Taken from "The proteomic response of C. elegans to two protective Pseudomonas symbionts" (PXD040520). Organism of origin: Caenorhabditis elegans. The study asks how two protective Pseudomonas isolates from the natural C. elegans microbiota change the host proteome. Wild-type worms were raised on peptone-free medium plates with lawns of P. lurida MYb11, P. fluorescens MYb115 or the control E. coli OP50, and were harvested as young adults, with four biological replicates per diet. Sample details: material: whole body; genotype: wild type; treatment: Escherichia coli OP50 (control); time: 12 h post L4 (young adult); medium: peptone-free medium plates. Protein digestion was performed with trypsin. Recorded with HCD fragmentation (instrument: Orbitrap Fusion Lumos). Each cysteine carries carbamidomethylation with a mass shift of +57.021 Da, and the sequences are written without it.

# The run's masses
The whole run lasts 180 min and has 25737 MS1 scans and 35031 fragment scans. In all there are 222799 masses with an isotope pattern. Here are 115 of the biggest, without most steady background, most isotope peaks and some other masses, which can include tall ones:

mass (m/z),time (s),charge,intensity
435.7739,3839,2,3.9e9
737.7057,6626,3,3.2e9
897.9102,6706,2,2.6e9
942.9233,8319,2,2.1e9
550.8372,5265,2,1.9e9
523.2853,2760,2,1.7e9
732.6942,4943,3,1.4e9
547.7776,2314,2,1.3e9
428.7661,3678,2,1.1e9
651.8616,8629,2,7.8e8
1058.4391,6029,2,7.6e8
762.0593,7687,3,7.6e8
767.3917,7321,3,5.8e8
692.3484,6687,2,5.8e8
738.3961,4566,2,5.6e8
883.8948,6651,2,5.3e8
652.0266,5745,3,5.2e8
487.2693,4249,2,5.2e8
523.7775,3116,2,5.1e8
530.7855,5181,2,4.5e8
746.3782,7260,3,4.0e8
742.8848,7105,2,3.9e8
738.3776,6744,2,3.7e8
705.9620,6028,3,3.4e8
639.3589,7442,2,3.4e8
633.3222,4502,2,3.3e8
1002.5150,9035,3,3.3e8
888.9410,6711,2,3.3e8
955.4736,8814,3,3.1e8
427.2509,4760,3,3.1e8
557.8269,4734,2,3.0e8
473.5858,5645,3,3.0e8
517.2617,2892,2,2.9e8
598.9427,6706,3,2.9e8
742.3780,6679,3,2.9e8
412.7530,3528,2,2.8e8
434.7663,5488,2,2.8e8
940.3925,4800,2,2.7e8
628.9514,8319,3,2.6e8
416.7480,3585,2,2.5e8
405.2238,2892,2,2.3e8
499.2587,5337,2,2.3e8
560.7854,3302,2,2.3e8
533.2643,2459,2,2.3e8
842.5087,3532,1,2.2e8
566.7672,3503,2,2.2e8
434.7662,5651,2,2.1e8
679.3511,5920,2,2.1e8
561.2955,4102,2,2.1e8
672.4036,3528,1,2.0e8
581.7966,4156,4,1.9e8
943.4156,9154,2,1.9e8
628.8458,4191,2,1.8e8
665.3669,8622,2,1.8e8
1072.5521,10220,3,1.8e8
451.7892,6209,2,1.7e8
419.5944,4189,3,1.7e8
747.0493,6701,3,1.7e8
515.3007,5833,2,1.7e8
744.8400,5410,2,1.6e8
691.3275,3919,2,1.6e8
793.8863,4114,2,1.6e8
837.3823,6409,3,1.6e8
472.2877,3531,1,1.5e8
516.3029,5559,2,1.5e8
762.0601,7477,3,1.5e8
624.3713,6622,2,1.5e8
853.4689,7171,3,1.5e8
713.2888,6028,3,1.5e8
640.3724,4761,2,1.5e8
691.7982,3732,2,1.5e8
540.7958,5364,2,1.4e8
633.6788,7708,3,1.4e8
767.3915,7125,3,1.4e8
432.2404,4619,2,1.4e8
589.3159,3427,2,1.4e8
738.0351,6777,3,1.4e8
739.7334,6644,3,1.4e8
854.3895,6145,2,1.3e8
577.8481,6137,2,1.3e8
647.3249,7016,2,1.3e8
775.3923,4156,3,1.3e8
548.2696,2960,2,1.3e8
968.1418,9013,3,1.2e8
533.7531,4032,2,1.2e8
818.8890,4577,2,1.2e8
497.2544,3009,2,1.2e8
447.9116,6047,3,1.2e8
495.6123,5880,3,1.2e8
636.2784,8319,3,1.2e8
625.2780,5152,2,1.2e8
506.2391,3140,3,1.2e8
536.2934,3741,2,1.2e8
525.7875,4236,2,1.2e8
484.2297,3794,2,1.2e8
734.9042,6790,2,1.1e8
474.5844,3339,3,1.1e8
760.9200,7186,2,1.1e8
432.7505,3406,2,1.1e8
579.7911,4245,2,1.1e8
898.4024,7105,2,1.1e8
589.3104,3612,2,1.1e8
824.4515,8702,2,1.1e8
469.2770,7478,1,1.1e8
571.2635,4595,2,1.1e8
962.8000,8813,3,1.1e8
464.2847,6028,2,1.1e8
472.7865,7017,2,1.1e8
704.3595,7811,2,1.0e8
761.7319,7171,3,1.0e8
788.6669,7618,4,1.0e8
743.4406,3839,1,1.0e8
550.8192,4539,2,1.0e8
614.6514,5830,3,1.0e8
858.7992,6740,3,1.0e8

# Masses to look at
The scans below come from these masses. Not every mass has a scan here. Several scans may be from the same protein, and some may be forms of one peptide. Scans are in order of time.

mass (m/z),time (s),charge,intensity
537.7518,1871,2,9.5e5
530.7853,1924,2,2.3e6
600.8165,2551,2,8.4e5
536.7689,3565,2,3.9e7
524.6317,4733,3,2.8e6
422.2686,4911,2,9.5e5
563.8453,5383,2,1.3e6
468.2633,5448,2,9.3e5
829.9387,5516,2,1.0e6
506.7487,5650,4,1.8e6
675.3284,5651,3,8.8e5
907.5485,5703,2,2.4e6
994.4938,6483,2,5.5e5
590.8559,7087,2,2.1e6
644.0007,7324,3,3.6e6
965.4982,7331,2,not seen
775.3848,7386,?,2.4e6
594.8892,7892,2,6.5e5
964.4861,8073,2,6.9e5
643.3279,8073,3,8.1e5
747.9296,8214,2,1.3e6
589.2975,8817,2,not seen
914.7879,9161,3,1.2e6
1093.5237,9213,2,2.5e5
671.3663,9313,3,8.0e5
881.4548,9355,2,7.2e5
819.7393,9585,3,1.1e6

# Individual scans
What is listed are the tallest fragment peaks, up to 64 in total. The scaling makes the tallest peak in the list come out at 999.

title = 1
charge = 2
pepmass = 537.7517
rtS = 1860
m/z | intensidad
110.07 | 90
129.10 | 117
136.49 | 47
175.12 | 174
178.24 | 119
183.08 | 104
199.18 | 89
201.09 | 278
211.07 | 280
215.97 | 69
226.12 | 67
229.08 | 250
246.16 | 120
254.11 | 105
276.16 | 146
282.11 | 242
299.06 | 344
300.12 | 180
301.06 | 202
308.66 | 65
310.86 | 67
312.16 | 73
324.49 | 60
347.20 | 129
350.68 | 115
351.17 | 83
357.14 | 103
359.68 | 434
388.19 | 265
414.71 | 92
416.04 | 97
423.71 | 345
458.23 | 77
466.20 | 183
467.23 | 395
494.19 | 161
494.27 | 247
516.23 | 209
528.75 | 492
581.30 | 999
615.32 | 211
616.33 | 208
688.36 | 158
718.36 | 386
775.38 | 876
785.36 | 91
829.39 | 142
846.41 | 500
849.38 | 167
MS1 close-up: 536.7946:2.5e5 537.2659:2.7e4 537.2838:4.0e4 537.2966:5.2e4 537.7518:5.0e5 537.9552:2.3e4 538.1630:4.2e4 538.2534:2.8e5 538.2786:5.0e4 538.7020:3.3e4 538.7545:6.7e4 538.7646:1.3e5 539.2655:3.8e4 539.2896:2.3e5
Interpreted peaks: y1 175.12 | y2 276.16 | y3 347.20 | y4 494.27 | y5 581.30 | y6 718.36 | y6(2+) 359.68 | y7 775.38 | y7(2+) 388.19 | y8 846.41 | y8(2+) 423.71 | y9(2+) 467.23 | b2 229.08 | b3 300.12 | b4 357.14 | b5 494.19 | y6-H2O(2+) 350.68 | y6-NH3(2+) 351.17 | y8-NH3 829.39 | y8-H2O(2+) 414.71 | y9-H2O(2+) 458.23 | b2-H2O 211.07 | b3-H2O 282.11 | a2 201.09 | a5 466.20 | prec-H2O(2+) 528.75 | imm. H 110.07
Sequence: (+26.02)-DSAGHSFATR (probable)
From: Small ribosomal subunit protein eS4 (rps-4, Q9N3X2)

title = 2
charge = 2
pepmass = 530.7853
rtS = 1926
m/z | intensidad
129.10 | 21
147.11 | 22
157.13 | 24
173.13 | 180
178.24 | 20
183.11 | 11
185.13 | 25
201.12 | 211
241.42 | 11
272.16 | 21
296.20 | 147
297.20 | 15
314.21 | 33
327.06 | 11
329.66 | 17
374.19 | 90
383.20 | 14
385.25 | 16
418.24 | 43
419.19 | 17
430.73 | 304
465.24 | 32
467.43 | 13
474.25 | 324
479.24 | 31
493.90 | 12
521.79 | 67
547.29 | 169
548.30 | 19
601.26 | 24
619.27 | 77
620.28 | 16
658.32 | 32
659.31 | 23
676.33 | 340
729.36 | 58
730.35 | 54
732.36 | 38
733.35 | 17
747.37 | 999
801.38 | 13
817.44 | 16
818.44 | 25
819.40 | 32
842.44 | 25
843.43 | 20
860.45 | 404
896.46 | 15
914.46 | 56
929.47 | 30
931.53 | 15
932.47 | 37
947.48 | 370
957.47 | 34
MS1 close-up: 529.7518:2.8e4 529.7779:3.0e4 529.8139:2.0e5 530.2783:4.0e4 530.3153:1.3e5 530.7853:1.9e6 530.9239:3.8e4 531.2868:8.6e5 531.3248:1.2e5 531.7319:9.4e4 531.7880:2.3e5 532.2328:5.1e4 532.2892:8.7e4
Interpreted peaks: y1 147.11 | y3 418.24 | y4 547.29 | y5 676.33 | y6 747.37 | y6(2+) 374.19 | y7 860.45 | y7(2+) 430.73 | y8 947.48 | y8(2+) 474.25 | b2 201.12 | b3 314.21 | b4 385.25 | b8 914.46 | y1-H2O 129.10 | y5-H2O 658.32 | y5-NH3 659.31 | y5-H2O(2+) 329.66 | y6-H2O 729.36 | y6-NH3 730.35 | y7-H2O 842.44 | y7-NH3 843.43 | y8-H2O 929.47 | y8-H2O(2+) 465.24 | b2-H2O 183.11 | b3-H2O 296.20 | b8-H2O 896.46 | a2 173.13 | prec-H2O(2+) 521.79 | internal IA-CO 157.13 | internal IA 185.13 | internal SIA 272.16
Sequence: LSIAEERDK (confident)
From: Small ribosomal subunit protein eS4 (rps-4, Q9N3X2)

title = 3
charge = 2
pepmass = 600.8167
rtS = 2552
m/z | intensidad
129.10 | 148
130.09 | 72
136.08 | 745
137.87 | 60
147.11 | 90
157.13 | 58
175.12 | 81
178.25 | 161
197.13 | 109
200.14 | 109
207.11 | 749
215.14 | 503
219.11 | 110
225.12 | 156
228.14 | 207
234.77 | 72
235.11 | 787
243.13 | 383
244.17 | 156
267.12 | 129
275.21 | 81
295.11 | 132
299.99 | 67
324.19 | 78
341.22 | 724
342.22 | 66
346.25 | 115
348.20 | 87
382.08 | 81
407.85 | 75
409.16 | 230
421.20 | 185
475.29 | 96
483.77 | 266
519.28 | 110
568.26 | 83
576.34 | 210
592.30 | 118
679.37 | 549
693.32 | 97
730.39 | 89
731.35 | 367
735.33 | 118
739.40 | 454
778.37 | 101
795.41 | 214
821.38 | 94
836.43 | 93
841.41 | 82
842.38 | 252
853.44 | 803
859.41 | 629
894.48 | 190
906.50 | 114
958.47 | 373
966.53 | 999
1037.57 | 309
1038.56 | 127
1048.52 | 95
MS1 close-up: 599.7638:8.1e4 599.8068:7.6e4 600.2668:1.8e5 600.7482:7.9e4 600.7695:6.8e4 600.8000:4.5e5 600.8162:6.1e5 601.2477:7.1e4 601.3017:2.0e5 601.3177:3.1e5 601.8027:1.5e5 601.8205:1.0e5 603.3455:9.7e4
Interpreted peaks: y1 147.11 | y2 275.21 | y3 346.25 | y4 475.29 | y5 576.34 | y6 739.40 | y7 853.44 | y8 966.53 | y8(2+) 483.77 | y9 1037.57 | b2 235.11 | b3 348.20 | y1-H2O 129.10 | y1-NH3 130.09 | a2 207.11 | internal AK 200.14 | internal LN 228.14 | imm. Y 136.08
Sequence: YALNYTEAKK (confident)
From: Small ribosomal subunit protein eS4 (rps-4, Q9N3X2)
Probably mixed in: ELVQEM(+15.99)NPPK (2+, m/z 600.80): b2 243.13 | y2 244.17 | y3 341.22 | y6 731.35 | y7 859.41 | y8 958.47

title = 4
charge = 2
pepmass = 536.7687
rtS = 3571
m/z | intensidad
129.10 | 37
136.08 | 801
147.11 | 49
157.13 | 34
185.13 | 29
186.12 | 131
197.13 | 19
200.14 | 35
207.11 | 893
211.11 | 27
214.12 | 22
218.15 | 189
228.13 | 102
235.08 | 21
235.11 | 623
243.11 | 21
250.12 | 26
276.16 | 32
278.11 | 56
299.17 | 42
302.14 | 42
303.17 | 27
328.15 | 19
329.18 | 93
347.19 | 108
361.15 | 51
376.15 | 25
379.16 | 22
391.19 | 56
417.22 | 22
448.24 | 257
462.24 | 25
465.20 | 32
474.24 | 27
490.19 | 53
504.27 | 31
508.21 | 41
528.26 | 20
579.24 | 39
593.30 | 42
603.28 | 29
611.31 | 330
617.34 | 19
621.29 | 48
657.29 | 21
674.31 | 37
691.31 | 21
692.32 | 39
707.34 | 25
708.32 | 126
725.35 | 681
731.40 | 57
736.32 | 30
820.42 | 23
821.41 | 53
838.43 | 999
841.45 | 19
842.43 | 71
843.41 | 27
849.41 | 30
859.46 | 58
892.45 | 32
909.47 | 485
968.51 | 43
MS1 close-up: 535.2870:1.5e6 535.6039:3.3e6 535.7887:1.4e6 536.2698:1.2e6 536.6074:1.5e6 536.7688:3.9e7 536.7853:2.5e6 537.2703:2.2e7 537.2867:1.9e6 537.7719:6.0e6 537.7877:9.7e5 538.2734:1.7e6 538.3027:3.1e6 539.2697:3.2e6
Compared with scan 3, this peptide measures about 128.10 Da lighter. Shared peaks include scan 3's b2 and y1. Moved by the same mass: scan 3's y3 to 218.15 (y2 here), y4 to 347.19 (y3 here), y5 to 448.24 (y4 here), y6 to 611.31 (y5 here), y7 to 725.35 (y6 here).
Interpreted peaks: y1 147.11 | y2 218.15 | y3 347.19 | y4 448.24 | y5 611.31 | y6 725.35 | y7 838.43 | y8 909.47 | b2 235.11 | b4 462.24 | y1-H2O 129.10 | y2-H2O 200.14 | y3-H2O 329.18 | y5-H2O 593.30 | y6-H2O 707.34 | y7-H2O 820.42 | y7-NH3 821.41 | a2 207.11 | prec-NH3(2+) 528.26 | internal AL-CO 157.13 | internal AL 185.13 | internal LN 228.13 | internal NY-CO 250.12 | internal NY 278.11 | internal ALN 299.17 | internal TEA 302.14 | internal NYT-H2O 361.15 | internal NYT 379.16 | internal YTEA 465.20 | internal NYTE 508.21 | imm. Y 136.08
Sequence: YALNYTEAK (confident)
From: Small ribosomal subunit protein eS4 (rps-4, Q9N3X2)

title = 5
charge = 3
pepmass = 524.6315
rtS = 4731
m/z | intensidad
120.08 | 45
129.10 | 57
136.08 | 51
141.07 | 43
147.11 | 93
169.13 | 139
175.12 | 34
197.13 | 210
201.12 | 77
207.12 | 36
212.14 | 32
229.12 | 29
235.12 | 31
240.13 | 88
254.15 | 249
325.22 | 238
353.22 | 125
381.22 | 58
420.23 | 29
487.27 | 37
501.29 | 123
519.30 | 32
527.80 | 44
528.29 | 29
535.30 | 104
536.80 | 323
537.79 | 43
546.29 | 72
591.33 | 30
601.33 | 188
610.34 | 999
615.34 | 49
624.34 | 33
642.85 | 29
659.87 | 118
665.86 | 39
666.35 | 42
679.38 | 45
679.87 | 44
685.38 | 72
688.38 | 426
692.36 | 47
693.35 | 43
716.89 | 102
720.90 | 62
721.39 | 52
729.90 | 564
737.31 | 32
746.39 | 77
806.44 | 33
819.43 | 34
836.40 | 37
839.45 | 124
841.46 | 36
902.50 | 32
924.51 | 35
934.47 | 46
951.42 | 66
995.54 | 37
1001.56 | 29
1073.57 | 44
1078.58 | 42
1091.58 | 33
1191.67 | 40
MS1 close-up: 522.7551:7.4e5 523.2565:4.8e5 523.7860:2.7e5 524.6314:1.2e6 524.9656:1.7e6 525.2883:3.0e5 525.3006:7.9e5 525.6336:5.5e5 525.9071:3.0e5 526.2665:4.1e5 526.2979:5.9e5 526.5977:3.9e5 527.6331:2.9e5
Interpreted peaks: y1 147.11 | y3 381.22 | y5 535.30 | y7 746.39 | y8 902.50 | y9 1001.56 | y9(2+) 501.29 | y10(2+) 536.80 | y11(2+) 610.34 | y12(2+) 659.87 | y13(2+) 688.38 | y14(2+) 716.89 | b2 197.13 | b3 254.15 | b4 353.22 | b10(2+) 519.30 | b12 1191.67 | y1-H2O 129.10 | y10-NH3(2+) 528.29 | y13-NH3(2+) 679.87 | a2 169.13 | a4 325.22 | internal PH-CO 207.12 | internal PH 235.12 | imm. F 120.08
Sequence: (+26.02)-LGGVFAVRPNPGPHK (likely)
From: Small ribosomal subunit protein eS4 (rps-4, Q9N3X2), if the peptide is right

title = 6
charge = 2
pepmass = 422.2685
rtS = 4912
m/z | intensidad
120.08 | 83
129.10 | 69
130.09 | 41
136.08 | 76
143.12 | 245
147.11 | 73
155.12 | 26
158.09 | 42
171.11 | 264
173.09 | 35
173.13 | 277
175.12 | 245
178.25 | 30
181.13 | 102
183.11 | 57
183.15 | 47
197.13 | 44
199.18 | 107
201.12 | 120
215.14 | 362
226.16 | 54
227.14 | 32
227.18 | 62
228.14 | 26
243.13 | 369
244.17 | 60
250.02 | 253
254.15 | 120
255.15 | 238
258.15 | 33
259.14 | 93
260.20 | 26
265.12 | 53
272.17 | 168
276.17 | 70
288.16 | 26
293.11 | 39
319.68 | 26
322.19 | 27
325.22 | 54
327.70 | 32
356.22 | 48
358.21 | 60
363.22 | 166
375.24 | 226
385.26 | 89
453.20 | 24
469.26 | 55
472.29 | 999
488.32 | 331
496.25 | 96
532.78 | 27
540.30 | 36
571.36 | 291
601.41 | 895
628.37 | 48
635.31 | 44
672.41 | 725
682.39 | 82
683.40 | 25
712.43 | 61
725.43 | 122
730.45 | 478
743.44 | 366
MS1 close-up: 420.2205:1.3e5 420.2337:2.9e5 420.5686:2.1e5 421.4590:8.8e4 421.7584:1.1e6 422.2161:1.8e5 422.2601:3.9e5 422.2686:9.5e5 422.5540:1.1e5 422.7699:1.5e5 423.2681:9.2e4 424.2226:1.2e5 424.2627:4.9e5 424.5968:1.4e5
Interpreted peaks: y1 175.12 | y2 276.17 | y3 375.24 | y4 488.32 | y5 601.41 | y6 730.45 | b2 243.13 | b3 356.22 | y1-NH3 158.09 | y2-NH3 259.14 | y3-NH3 358.21 | y6-H2O 712.43 | a2 215.14
Sequence: IELIVTR (confident)
From: PDZ and LIM domain protein Zasp (alp-1, G5EFL5)
Probably mixed in: VATVSLPR (2+, m/z 421.76): b2 171.11 | y3 385.26 | y4 472.29 | y5 571.36 | y6 672.41 | y7 743.44

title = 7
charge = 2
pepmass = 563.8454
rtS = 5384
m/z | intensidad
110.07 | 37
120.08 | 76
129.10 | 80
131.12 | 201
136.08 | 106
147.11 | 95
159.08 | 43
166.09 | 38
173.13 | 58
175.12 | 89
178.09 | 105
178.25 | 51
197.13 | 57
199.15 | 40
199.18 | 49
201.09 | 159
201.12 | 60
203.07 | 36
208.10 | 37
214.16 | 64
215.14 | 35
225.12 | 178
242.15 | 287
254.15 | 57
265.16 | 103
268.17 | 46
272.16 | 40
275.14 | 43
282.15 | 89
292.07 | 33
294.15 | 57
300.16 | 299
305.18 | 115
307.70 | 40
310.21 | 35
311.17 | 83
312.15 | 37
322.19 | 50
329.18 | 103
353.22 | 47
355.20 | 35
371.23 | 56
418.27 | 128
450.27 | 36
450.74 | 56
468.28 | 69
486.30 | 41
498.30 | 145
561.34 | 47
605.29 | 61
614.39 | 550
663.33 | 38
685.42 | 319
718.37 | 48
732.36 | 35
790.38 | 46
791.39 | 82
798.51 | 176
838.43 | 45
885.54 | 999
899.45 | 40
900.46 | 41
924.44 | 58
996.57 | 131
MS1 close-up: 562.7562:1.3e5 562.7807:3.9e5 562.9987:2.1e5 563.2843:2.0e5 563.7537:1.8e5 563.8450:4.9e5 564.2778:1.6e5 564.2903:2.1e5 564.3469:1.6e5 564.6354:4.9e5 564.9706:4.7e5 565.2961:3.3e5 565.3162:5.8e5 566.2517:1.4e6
Interpreted peaks: y1 147.11 | y3 305.18 | y4 418.27 | y6 614.39 | y6(2+) 307.70 | y7 685.42 | y8 798.51 | y9 885.54 | b2 242.15 | b3 329.18 | y1-H2O 129.10 | y2-NH3 201.12 | y10-NH3 996.57 | y10-H2O(2+) 498.30 | b2-NH3 225.12 | b3-H2O 311.17 | b3-NH3 312.15 | a2 214.16 | internal SA 159.08 | internal PV 197.13 | internal SLA-H2O 254.15 | internal APV 268.17 | internal SLA 272.16 | internal PVL 310.21 | internal VLSA 371.23 | internal PVLSA 468.28
Sequence: LQSLAPVLSAK (confident)
From: dTDP-D-glucose 4,6-dehydratase (rml-4, Q17556)

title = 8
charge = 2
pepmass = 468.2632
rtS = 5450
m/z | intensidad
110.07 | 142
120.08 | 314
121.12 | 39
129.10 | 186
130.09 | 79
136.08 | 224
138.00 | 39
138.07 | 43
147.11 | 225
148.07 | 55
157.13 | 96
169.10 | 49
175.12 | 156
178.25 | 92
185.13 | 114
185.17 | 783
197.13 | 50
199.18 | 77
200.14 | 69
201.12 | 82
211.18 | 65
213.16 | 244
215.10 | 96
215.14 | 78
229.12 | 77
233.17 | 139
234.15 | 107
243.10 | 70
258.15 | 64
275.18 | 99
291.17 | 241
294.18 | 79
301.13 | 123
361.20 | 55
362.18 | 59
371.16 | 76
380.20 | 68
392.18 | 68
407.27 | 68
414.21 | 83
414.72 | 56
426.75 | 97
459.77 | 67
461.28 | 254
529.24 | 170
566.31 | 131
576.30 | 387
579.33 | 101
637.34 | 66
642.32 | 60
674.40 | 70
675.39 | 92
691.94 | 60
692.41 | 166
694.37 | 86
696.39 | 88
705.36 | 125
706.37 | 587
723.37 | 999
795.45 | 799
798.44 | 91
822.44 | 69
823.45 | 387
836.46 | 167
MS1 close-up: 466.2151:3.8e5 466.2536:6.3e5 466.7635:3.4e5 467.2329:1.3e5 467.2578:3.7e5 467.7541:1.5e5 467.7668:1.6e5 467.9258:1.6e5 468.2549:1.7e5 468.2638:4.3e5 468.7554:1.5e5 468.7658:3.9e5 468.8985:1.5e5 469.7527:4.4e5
Interpreted peaks: y1 147.11 | y2 234.15 | y3 291.17 | y5 461.28 | y6 576.30 | y7 723.37 | y7(2+) 362.18 | y8 836.46 | b2 213.16 | y1-H2O 129.10 | y1-NH3 130.09 | y7-H2O 705.36 | a2 185.17 | internal IGS 258.15 | imm. F 120.08
Sequence: VLFN(+0.98)GIGSK (confident)
From: Phosphotransferase (hxk-2, Q9XU15)

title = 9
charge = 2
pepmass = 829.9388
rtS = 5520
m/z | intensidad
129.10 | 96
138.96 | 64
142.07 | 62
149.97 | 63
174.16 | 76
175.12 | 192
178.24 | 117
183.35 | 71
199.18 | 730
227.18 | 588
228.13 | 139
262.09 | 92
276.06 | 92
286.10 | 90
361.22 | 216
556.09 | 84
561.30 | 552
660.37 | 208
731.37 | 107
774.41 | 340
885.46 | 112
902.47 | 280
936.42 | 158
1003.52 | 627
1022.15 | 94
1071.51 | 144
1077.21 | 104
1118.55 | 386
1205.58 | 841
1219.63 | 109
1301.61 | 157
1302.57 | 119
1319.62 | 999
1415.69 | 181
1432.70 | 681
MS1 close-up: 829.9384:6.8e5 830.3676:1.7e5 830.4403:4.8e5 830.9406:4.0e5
Interpreted peaks: y1 175.12 | y3 361.22 | y5 561.30 | y6 660.37 | y7 774.41 | y8 902.47 | y9 1003.52 | y10 1118.55 | y11 1205.58 | y12 1319.62 | y13 1432.70 | b2 227.18 | y12-H2O 1301.61 | y13-NH3 1415.69 | a2 199.18 | internal LN 228.13
Sequence: LILNSDTQNVAESVR (confident)
From: dTDP-D-glucose 4,6-dehydratase (rml-4, Q17556)

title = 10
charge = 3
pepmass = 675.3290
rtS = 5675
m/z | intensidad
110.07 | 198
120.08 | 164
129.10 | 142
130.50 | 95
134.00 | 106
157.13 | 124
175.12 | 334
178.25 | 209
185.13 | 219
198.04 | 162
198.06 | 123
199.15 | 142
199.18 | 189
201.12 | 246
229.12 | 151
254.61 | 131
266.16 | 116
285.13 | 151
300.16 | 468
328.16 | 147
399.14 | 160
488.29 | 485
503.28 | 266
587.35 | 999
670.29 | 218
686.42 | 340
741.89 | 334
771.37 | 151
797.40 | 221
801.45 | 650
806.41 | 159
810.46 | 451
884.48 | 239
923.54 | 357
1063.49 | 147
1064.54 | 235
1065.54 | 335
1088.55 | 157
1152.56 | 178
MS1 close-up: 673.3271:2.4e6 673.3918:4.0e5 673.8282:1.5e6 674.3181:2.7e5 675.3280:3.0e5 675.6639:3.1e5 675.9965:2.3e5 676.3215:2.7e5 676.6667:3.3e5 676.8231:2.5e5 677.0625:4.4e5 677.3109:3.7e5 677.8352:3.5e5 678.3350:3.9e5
Interpreted peaks: y1 175.12 | y4 488.29 | y5 587.35 | y6 686.42 | y7 801.45 | y10 1152.56 | b3 399.14 | b6 771.37 | imm. H 110.07 | imm. F 120.08
Sequence: TCHKFPTGFM(+15.99)DVVAIER (confident)
From: Small ribosomal subunit protein eS4 (rps-4, Q9N3X2)

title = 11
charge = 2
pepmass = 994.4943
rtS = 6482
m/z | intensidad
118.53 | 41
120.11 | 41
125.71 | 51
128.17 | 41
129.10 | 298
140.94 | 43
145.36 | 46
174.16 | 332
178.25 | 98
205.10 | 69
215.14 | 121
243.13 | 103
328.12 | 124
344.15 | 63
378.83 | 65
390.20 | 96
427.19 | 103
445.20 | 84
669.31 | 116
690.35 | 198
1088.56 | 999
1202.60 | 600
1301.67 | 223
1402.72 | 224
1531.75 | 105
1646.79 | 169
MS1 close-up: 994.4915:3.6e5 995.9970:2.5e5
Interpreted peaks: y6 690.35 | y10 1088.56 | y11 1202.60 | y12 1301.67 | y13 1402.72 | y14 1531.75 | y15 1646.79 | b2 243.13 | b6-H2O 669.31 | a2 215.14 | internal VDE 344.15
Sequence: EIVDETVNPTSIGVETER (probable)
From: dTDP-D-glucose 4,6-dehydratase (rml-4, Q17556)

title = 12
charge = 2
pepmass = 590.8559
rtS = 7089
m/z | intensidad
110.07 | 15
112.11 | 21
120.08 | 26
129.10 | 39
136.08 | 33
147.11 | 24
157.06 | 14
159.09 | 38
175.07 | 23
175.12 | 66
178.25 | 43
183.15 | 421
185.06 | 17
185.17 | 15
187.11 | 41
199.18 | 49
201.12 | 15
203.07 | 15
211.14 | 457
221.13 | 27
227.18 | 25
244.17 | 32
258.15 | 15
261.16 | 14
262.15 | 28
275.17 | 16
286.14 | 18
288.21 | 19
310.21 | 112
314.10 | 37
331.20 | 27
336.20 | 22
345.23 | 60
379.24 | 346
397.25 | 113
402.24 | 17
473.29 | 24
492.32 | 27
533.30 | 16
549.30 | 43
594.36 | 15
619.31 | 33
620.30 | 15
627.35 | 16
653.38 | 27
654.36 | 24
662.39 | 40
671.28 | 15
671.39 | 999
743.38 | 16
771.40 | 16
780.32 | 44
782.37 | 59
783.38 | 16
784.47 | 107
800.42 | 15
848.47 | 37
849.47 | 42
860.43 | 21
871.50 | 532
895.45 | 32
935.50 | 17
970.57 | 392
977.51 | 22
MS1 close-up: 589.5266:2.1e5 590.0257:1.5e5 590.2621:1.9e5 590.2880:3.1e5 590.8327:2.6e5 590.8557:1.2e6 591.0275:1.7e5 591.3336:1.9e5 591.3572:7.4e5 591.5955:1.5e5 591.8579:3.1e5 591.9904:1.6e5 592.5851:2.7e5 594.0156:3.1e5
Interpreted peaks: y1 175.12 | y2 288.21 | y3 345.23 | y5 473.29 | y7 671.39 | y7(2+) 336.20 | y8 784.47 | y9 871.50 | y10 970.57 | b2 211.14 | b3 310.21 | b4 397.25 | y7-H2O 653.38 | y7-NH3 654.36 | b4-H2O 379.24 | b5-H2O 492.32 | a2 183.15 | internal VS 187.11 | internal SL 201.12
Sequence: (+26.02)-ALVSLPTGAGIR (likely)
From: Small ribosomal subunit protein eS4 (rps-4, Q9N3X2), if the peptide is right

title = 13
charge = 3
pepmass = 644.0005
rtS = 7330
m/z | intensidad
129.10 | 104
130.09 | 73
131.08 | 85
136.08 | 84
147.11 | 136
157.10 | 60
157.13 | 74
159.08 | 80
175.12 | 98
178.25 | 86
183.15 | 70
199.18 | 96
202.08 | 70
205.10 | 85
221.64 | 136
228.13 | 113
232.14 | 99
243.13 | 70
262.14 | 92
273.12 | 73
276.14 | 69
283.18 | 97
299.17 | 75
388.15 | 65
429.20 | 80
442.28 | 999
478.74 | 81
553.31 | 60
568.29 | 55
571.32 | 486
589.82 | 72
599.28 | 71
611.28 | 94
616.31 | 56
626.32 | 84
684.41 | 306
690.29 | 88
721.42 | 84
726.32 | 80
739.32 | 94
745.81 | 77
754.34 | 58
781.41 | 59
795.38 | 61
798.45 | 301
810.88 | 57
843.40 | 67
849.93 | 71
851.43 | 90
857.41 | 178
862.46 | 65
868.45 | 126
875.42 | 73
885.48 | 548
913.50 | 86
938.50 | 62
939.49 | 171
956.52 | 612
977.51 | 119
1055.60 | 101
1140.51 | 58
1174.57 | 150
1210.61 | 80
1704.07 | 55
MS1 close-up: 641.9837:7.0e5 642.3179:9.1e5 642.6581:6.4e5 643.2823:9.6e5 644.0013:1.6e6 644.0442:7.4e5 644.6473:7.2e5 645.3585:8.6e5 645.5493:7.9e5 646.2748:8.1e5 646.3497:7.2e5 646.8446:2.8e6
Interpreted peaks: y1 175.12 | y2 232.14 | y4 442.28 | y4(2+) 221.64 | y5 571.32 | y6 684.41 | y7 798.45 | y8 885.48 | y9 956.52 | y10 1055.60 | b2 159.08 | b3 273.12 | b4 388.15 | b9 875.42 | y5-H2O 553.31 | y7-NH3 781.41 | y8-NH3 868.45 | y9-H2O 938.50 | y9-NH3 939.49 | b9-H2O 857.41 | a2 131.08 | internal SN 202.08 | internal NL 228.13 | internal LE 243.13
Sequence: SANDTTLATVASNLEPIGR (confident)
From: Guanine nucleotide-binding protein subunit beta-1 (gpb-1, P17343)

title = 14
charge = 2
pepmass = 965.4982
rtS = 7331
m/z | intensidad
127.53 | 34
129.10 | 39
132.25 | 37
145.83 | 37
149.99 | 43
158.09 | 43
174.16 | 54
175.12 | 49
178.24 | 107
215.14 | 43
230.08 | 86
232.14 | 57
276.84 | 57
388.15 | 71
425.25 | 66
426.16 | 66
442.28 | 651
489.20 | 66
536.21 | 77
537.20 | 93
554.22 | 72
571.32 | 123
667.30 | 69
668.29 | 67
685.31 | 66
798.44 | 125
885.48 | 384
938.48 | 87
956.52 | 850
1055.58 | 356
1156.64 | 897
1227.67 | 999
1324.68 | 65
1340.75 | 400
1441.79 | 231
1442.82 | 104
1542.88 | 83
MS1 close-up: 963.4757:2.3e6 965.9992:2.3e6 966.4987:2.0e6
Same neutral mass as scan 13, in a different charge state and at about the same time. Recurring here: scan 13's y1, y2, y4, y5, y7, y8, y9 and y10.
Interpreted peaks: y1 175.12 | y2 232.14 | y4 442.28 | y5 571.32 | y7 798.44 | y8 885.48 | y9 956.52 | y10 1055.58 | y11 1156.64 | y12 1227.67 | y13 1340.75 | y14 1441.79 | y15 1542.88 | b4 388.15 | b5 489.20 | y1-NH3 158.09 | y4-NH3 425.25 | b7-H2O 685.31 | internal TL 215.14 | internal ND 230.08
Sequence: SANDTTLATVASNLEPIGR (confident)
From: Guanine nucleotide-binding protein subunit beta-1 (gpb-1, P17343)

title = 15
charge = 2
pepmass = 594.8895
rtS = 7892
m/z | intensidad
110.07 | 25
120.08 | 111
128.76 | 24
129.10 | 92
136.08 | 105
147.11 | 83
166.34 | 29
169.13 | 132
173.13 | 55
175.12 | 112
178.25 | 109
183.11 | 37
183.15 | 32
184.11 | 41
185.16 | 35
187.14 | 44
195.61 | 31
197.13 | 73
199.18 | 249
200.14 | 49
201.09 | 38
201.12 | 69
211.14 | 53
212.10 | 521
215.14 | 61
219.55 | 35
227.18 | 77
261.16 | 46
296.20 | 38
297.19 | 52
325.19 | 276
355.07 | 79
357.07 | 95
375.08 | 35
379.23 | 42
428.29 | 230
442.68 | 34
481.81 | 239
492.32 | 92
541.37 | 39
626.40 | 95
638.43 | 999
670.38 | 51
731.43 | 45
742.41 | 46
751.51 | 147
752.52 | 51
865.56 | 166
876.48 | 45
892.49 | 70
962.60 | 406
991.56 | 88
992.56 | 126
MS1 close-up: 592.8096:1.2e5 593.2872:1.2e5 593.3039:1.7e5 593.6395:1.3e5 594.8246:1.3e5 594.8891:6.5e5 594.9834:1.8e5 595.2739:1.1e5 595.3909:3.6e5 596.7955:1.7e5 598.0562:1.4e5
Interpreted peaks: y1 147.11 | y4 428.29 | y5 541.37 | y6 638.43 | y7 751.51 | y8 865.56 | y9 962.60 | y9(2+) 481.81 | b2 227.18 | y1-H2O 129.10 | a2 199.18 | internal LP-CO 183.15 | internal PN-CO 184.11 | internal LP 211.14 | internal PN 212.10 | internal LPN 325.19 | internal PLPA 379.23 | internal PLPAL 492.32
Sequence: LLPNIPLPALK (confident)
From: Choline/carnitine acyltransferase domain-containing protein (cpt-5, G5EG54)

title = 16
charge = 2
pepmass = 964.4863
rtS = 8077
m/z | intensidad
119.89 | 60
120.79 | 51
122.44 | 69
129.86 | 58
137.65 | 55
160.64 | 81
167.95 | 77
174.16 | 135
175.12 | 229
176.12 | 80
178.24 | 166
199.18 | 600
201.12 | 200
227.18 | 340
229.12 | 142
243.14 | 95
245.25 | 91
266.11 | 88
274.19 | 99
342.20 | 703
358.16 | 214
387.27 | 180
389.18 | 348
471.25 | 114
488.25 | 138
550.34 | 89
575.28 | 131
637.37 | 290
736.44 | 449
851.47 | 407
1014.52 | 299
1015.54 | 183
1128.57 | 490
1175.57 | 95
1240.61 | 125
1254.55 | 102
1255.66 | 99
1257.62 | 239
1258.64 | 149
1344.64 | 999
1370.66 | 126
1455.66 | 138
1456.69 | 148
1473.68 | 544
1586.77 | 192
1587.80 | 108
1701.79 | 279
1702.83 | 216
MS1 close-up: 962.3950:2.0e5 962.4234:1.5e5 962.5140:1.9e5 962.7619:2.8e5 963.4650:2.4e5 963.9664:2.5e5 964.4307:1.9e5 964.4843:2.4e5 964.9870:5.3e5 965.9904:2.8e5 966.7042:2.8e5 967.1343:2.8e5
Interpreted peaks: y1 175.12 | y2 274.19 | y3 387.27 | y4 550.34 | y5 637.37 | y6 736.44 | y7 851.47 | y8 1014.52 | y9 1128.57 | y10 1257.62 | y11 1344.64 | y12 1473.68 | y13 1586.77 | y14 1701.79 | b2 227.18 | b3 342.20 | y12-H2O 1455.66 | y12-NH3 1456.69 | a2 199.18 | internal ID-CO 201.12 | internal ID 229.12 | internal LE 243.14 | internal DLE 358.16 | internal IDLE 471.25
Sequence: LIDLESENYDVSYIVR (confident)
From: Troponin I 4 (tni-4, O44572)

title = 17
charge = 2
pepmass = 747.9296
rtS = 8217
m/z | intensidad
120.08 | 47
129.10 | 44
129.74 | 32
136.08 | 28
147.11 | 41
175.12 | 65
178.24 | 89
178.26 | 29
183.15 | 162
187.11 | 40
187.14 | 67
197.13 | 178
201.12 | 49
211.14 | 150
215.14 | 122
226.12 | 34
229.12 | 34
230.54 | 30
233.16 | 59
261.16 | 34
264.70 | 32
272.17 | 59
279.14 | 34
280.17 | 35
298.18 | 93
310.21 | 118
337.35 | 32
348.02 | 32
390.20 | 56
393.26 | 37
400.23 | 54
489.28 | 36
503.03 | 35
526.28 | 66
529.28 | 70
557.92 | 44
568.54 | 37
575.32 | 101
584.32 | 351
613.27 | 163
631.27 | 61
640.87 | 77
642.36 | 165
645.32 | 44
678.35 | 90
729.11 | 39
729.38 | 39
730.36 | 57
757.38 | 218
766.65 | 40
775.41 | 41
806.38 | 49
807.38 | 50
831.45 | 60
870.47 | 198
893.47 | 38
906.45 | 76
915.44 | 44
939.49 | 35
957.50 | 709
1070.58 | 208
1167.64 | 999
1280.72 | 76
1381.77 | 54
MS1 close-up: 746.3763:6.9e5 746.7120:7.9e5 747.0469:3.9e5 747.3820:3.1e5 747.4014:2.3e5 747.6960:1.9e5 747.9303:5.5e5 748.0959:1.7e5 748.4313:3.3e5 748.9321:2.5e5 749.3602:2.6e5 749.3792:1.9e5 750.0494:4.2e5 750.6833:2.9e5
Interpreted peaks: y1 175.12 | y2 272.17 | y3 400.23 | y4 529.28 | y5 642.36 | y6 757.38 | y7 870.47 | y8 957.50 | y9 1070.58 | y10 1167.64 | y10(2+) 584.32 | y11 1280.72 | y11(2+) 640.87 | y12 1381.77 | b2 215.14 | y8-H2O 939.49 | y10-H2O(2+) 575.32 | b2-H2O 197.13 | b3-H2O 310.21 | a2 187.14 | internal LP-CO 183.15 | internal LS 201.12 | internal LP 211.14 | internal LD 229.12 | internal PLS 298.18
Sequence: ITLPLSLDLEQPR (confident)
From: dTDP-D-glucose 4,6-dehydratase (rml-4, Q17556)

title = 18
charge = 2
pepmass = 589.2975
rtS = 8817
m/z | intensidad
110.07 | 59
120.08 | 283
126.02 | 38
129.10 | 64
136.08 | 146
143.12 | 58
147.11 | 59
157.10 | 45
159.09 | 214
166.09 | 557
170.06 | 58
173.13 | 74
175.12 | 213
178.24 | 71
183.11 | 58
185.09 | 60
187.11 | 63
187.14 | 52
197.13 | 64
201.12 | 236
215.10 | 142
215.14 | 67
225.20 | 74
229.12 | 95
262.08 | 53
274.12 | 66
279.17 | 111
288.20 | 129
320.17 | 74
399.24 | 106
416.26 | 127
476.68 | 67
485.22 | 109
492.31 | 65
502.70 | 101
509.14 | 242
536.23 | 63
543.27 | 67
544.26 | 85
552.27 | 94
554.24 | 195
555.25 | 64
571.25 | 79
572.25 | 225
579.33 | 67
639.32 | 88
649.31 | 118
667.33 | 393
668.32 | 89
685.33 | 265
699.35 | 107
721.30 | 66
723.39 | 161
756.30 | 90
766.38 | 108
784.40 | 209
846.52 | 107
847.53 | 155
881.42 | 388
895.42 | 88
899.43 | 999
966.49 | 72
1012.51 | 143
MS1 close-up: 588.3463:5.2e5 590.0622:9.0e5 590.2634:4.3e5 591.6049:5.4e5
Interpreted peaks: y1 166.09 | y2 279.17 | b4 485.22 | b5 572.25 | b6 685.33 | b7 784.40 | b8 899.43 | b9 1012.51 | b5-H2O 554.24 | b6-H2O 667.33 | b7-H2O 766.38 | b8-H2O 881.42 | internal SL-CO 173.13 | internal SL-H2O 183.11 | internal VD-CO 187.11 | internal SL 201.12 | internal VD 215.10 | internal DL 229.12 | imm. H 110.07 | imm. F 120.08
Sequence: EAFHSLVDLF (confident)
From: Choline/carnitine acyltransferase domain-containing protein (cpt-5, G5EG54)

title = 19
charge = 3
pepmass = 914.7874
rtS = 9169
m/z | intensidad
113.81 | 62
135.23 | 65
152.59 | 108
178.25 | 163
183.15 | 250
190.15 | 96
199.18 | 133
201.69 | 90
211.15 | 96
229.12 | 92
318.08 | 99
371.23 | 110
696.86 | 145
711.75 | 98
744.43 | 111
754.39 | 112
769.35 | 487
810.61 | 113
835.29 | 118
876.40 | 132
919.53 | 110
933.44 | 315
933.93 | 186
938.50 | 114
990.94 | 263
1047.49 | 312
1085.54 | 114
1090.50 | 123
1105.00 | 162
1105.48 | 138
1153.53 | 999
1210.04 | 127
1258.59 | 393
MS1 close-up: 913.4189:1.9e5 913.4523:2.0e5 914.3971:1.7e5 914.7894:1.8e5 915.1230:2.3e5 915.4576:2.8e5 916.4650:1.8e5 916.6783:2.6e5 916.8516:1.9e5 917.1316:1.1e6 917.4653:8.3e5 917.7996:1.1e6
Interpreted peaks: y2(2+) 152.59 | y11(2+) 696.86 | y14(2+) 876.40 | y15(2+) 933.44 | y16(2+) 990.94 | y17(2+) 1047.49 | y18(2+) 1105.00 | y19(2+) 1153.53 | y20(2+) 1210.04 | y21(2+) 1258.59 | a2 199.18 | internal IP-CO 183.15 | internal IP 211.15 | internal DL 229.12
Sequence: IIPLPDLDNEDDLEAVYDEIRER (probable)
From: Troponin I 4 (tni-4, O44572)

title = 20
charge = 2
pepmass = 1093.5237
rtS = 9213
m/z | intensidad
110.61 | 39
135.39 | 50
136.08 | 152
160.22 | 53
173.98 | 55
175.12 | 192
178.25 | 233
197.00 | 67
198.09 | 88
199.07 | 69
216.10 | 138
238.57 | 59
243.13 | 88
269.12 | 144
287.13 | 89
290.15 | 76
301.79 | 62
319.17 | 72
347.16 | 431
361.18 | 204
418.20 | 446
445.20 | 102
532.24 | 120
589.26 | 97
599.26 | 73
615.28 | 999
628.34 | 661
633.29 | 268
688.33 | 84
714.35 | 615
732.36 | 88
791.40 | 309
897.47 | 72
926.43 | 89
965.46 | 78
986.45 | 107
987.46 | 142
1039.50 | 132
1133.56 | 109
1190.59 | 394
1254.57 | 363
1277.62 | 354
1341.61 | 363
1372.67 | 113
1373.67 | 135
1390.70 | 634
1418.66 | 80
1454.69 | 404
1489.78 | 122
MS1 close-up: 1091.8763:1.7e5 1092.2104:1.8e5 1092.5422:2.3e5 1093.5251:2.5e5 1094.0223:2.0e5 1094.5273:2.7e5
Interpreted peaks: nothing assigned
Sequence: none found

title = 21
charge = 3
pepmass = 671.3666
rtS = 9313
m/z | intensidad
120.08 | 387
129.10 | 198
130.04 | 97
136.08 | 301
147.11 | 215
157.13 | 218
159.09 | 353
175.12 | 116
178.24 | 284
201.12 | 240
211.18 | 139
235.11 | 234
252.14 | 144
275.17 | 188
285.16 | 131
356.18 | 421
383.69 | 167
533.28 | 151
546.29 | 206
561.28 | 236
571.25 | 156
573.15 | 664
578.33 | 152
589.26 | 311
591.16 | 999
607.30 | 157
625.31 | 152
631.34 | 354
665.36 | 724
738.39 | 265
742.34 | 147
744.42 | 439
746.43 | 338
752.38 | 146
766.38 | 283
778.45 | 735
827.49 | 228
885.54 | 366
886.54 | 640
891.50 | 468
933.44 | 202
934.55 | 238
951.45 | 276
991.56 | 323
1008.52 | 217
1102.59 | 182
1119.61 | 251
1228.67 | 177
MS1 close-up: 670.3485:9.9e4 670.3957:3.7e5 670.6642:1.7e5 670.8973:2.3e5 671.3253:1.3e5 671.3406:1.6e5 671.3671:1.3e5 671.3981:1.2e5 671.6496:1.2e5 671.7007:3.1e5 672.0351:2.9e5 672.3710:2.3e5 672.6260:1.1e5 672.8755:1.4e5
Interpreted peaks: y1 147.11 | y6 631.34 | y7 744.42 | y8 891.50 | y15(2+) 778.45 | b7 738.39 | b10 1008.52 | y1-H2O 129.10 | a2 235.11 | prec-H2O(3+) 665.36 | internal GNL 285.16 | imm. F 120.08
Sequence: FDPPPALVGNLFINAGLEK (probable)
From: Strictosidine synthase conserved region domain-containing protein (CELE_F57C2.5, O62265)

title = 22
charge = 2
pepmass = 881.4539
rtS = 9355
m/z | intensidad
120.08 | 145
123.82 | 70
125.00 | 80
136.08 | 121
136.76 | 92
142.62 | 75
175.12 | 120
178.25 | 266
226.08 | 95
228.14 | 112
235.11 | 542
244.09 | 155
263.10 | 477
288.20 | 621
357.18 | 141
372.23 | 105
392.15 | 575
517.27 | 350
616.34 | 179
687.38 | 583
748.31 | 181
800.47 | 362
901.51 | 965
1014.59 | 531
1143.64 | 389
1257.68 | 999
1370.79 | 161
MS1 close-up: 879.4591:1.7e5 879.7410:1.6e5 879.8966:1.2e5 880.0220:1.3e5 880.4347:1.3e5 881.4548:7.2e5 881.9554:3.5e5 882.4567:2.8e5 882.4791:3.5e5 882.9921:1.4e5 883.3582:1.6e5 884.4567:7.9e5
Interpreted peaks: y1 175.12 | y2 288.20 | y4 517.27 | y5 616.34 | y6 687.38 | y7 800.47 | y8 901.51 | y9 1014.59 | y10 1143.64 | y11 1257.68 | b2 263.10 | b3 392.15 | a2 235.11 | internal NE-H2O 226.08 | internal IN 228.14 | internal NE 244.09 | imm. F 120.08
Sequence: DFEINELTIAVNDLR (confident)
From: Troponin I 4 (tni-4, O44572)

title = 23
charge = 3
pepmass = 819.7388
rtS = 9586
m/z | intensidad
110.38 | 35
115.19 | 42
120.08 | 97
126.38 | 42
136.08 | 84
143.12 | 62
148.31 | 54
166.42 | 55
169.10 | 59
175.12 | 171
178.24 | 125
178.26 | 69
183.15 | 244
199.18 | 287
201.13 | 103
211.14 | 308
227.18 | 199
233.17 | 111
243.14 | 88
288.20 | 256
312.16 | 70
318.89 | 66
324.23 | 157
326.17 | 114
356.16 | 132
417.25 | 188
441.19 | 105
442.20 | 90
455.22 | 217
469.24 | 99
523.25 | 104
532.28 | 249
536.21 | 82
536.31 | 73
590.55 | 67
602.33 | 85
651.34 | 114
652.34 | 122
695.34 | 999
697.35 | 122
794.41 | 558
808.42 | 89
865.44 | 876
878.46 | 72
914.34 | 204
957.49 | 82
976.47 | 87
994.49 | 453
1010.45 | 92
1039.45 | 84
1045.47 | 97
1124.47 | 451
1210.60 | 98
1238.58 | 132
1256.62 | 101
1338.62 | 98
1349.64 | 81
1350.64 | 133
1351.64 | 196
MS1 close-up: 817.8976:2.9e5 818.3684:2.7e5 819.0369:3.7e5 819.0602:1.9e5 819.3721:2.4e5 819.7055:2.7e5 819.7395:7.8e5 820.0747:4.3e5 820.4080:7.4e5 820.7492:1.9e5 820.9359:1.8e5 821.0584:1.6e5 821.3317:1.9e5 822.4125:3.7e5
Interpreted peaks: y1 175.12 | y2 288.20 | y3 417.25 | y4 532.28 | y5 695.34 | y6 794.41 | y7 865.44 | y8 994.49 | b2 227.18 | b3 324.23 | b12 1350.64 | y8-H2O 976.47 | a2 199.18 | internal IP-CO 183.15 | internal IP 211.14 | internal LE 243.14 | internal LPD 326.17 | internal PLPDL 536.31 | internal PLPDLD 651.34 | imm. Y 136.08 | b12+i 1351.64
Sequence: IIPLPDLDNEDDLEAVYDEIR (confident)
From: Troponin I 4 (tni-4, O44572)

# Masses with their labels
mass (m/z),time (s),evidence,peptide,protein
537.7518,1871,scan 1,(+26.02)-DSAGHSFATR,rps-4
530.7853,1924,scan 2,LSIAEERDK,rps-4
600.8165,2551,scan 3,YALNYTEAKK,rps-4
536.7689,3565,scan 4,YALNYTEAK,rps-4
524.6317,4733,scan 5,(+26.02)-LGGVFAVRPNPGPHK (uncertain),"rps-4, if the peptide is right"
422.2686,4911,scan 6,IELIVTR,alp-1
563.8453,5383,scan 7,LQSLAPVLSAK,rml-4
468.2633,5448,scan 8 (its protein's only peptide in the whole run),VLFN(+0.98)GIGSK,hxk-2 (rests on one peptide)
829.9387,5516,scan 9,LILNSDTQNVAESVR,rml-4
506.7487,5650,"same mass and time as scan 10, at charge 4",TCHKFPTGFM(+15.99)DVVAIER,rps-4
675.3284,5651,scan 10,TCHKFPTGFM(+15.99)DVVAIER,rps-4
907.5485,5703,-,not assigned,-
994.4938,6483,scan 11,EIVDETVNPTSIGVETER,rml-4
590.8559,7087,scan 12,(+26.02)-ALVSLPTGAGIR (uncertain),"rps-4, if the peptide is right"
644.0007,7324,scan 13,SANDTTLATVASNLEPIGR,gpb-1
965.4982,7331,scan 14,SANDTTLATVASNLEPIGR,gpb-1
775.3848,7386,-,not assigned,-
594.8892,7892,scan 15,LLPNIPLPALK,cpt-5
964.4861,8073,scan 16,LIDLESENYDVSYIVR,tni-4
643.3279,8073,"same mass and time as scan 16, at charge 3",LIDLESENYDVSYIVR,tni-4
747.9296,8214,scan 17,ITLPLSLDLEQPR,rml-4
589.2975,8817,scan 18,EAFHSLVDLF,cpt-5
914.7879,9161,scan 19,IIPLPDLDNEDDLEAVYDEIRER,tni-4
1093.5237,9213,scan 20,not assigned,-
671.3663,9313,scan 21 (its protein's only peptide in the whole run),FDPPPALVGNLFINAGLEK,Strictosidine synthase conserved region domain-containing protein (O62265) (rests on one peptide)
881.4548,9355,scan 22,DFEINELTIAVNDLR,tni-4
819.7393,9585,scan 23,IIPLPDLDNEDDLEAVYDEIR,tni-4

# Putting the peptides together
- Scans 1, 2, 3, 4 and 10: 5 peptides of Small ribosomal subunit protein eS4 (rps-4, Q9N3X2). These scans cover residues 53-62, 77-93, 211-220 and 245-253 of its 259 residues. Scans 5 and 12 may belong here too.
- Scans 7, 9, 11 and 17: 4 peptides of dTDP-D-glucose 4,6-dehydratase (rml-4, Q17556). These scans cover residues 40-54, 499-511, 571-588 and 606-616 of its 631 residues.
- Scans 15 and 18: 2 peptides of Choline/carnitine acyltransferase domain-containing protein (cpt-5, G5EG54). These scans cover residues 140-150 and 726-735 of its 735 residues.
- Scans 16, 19, 22 and 23: 4 peptides of Troponin I 4 (tni-4, O44572). These scans cover residues 79-117 and 120-134 of its 194 residues.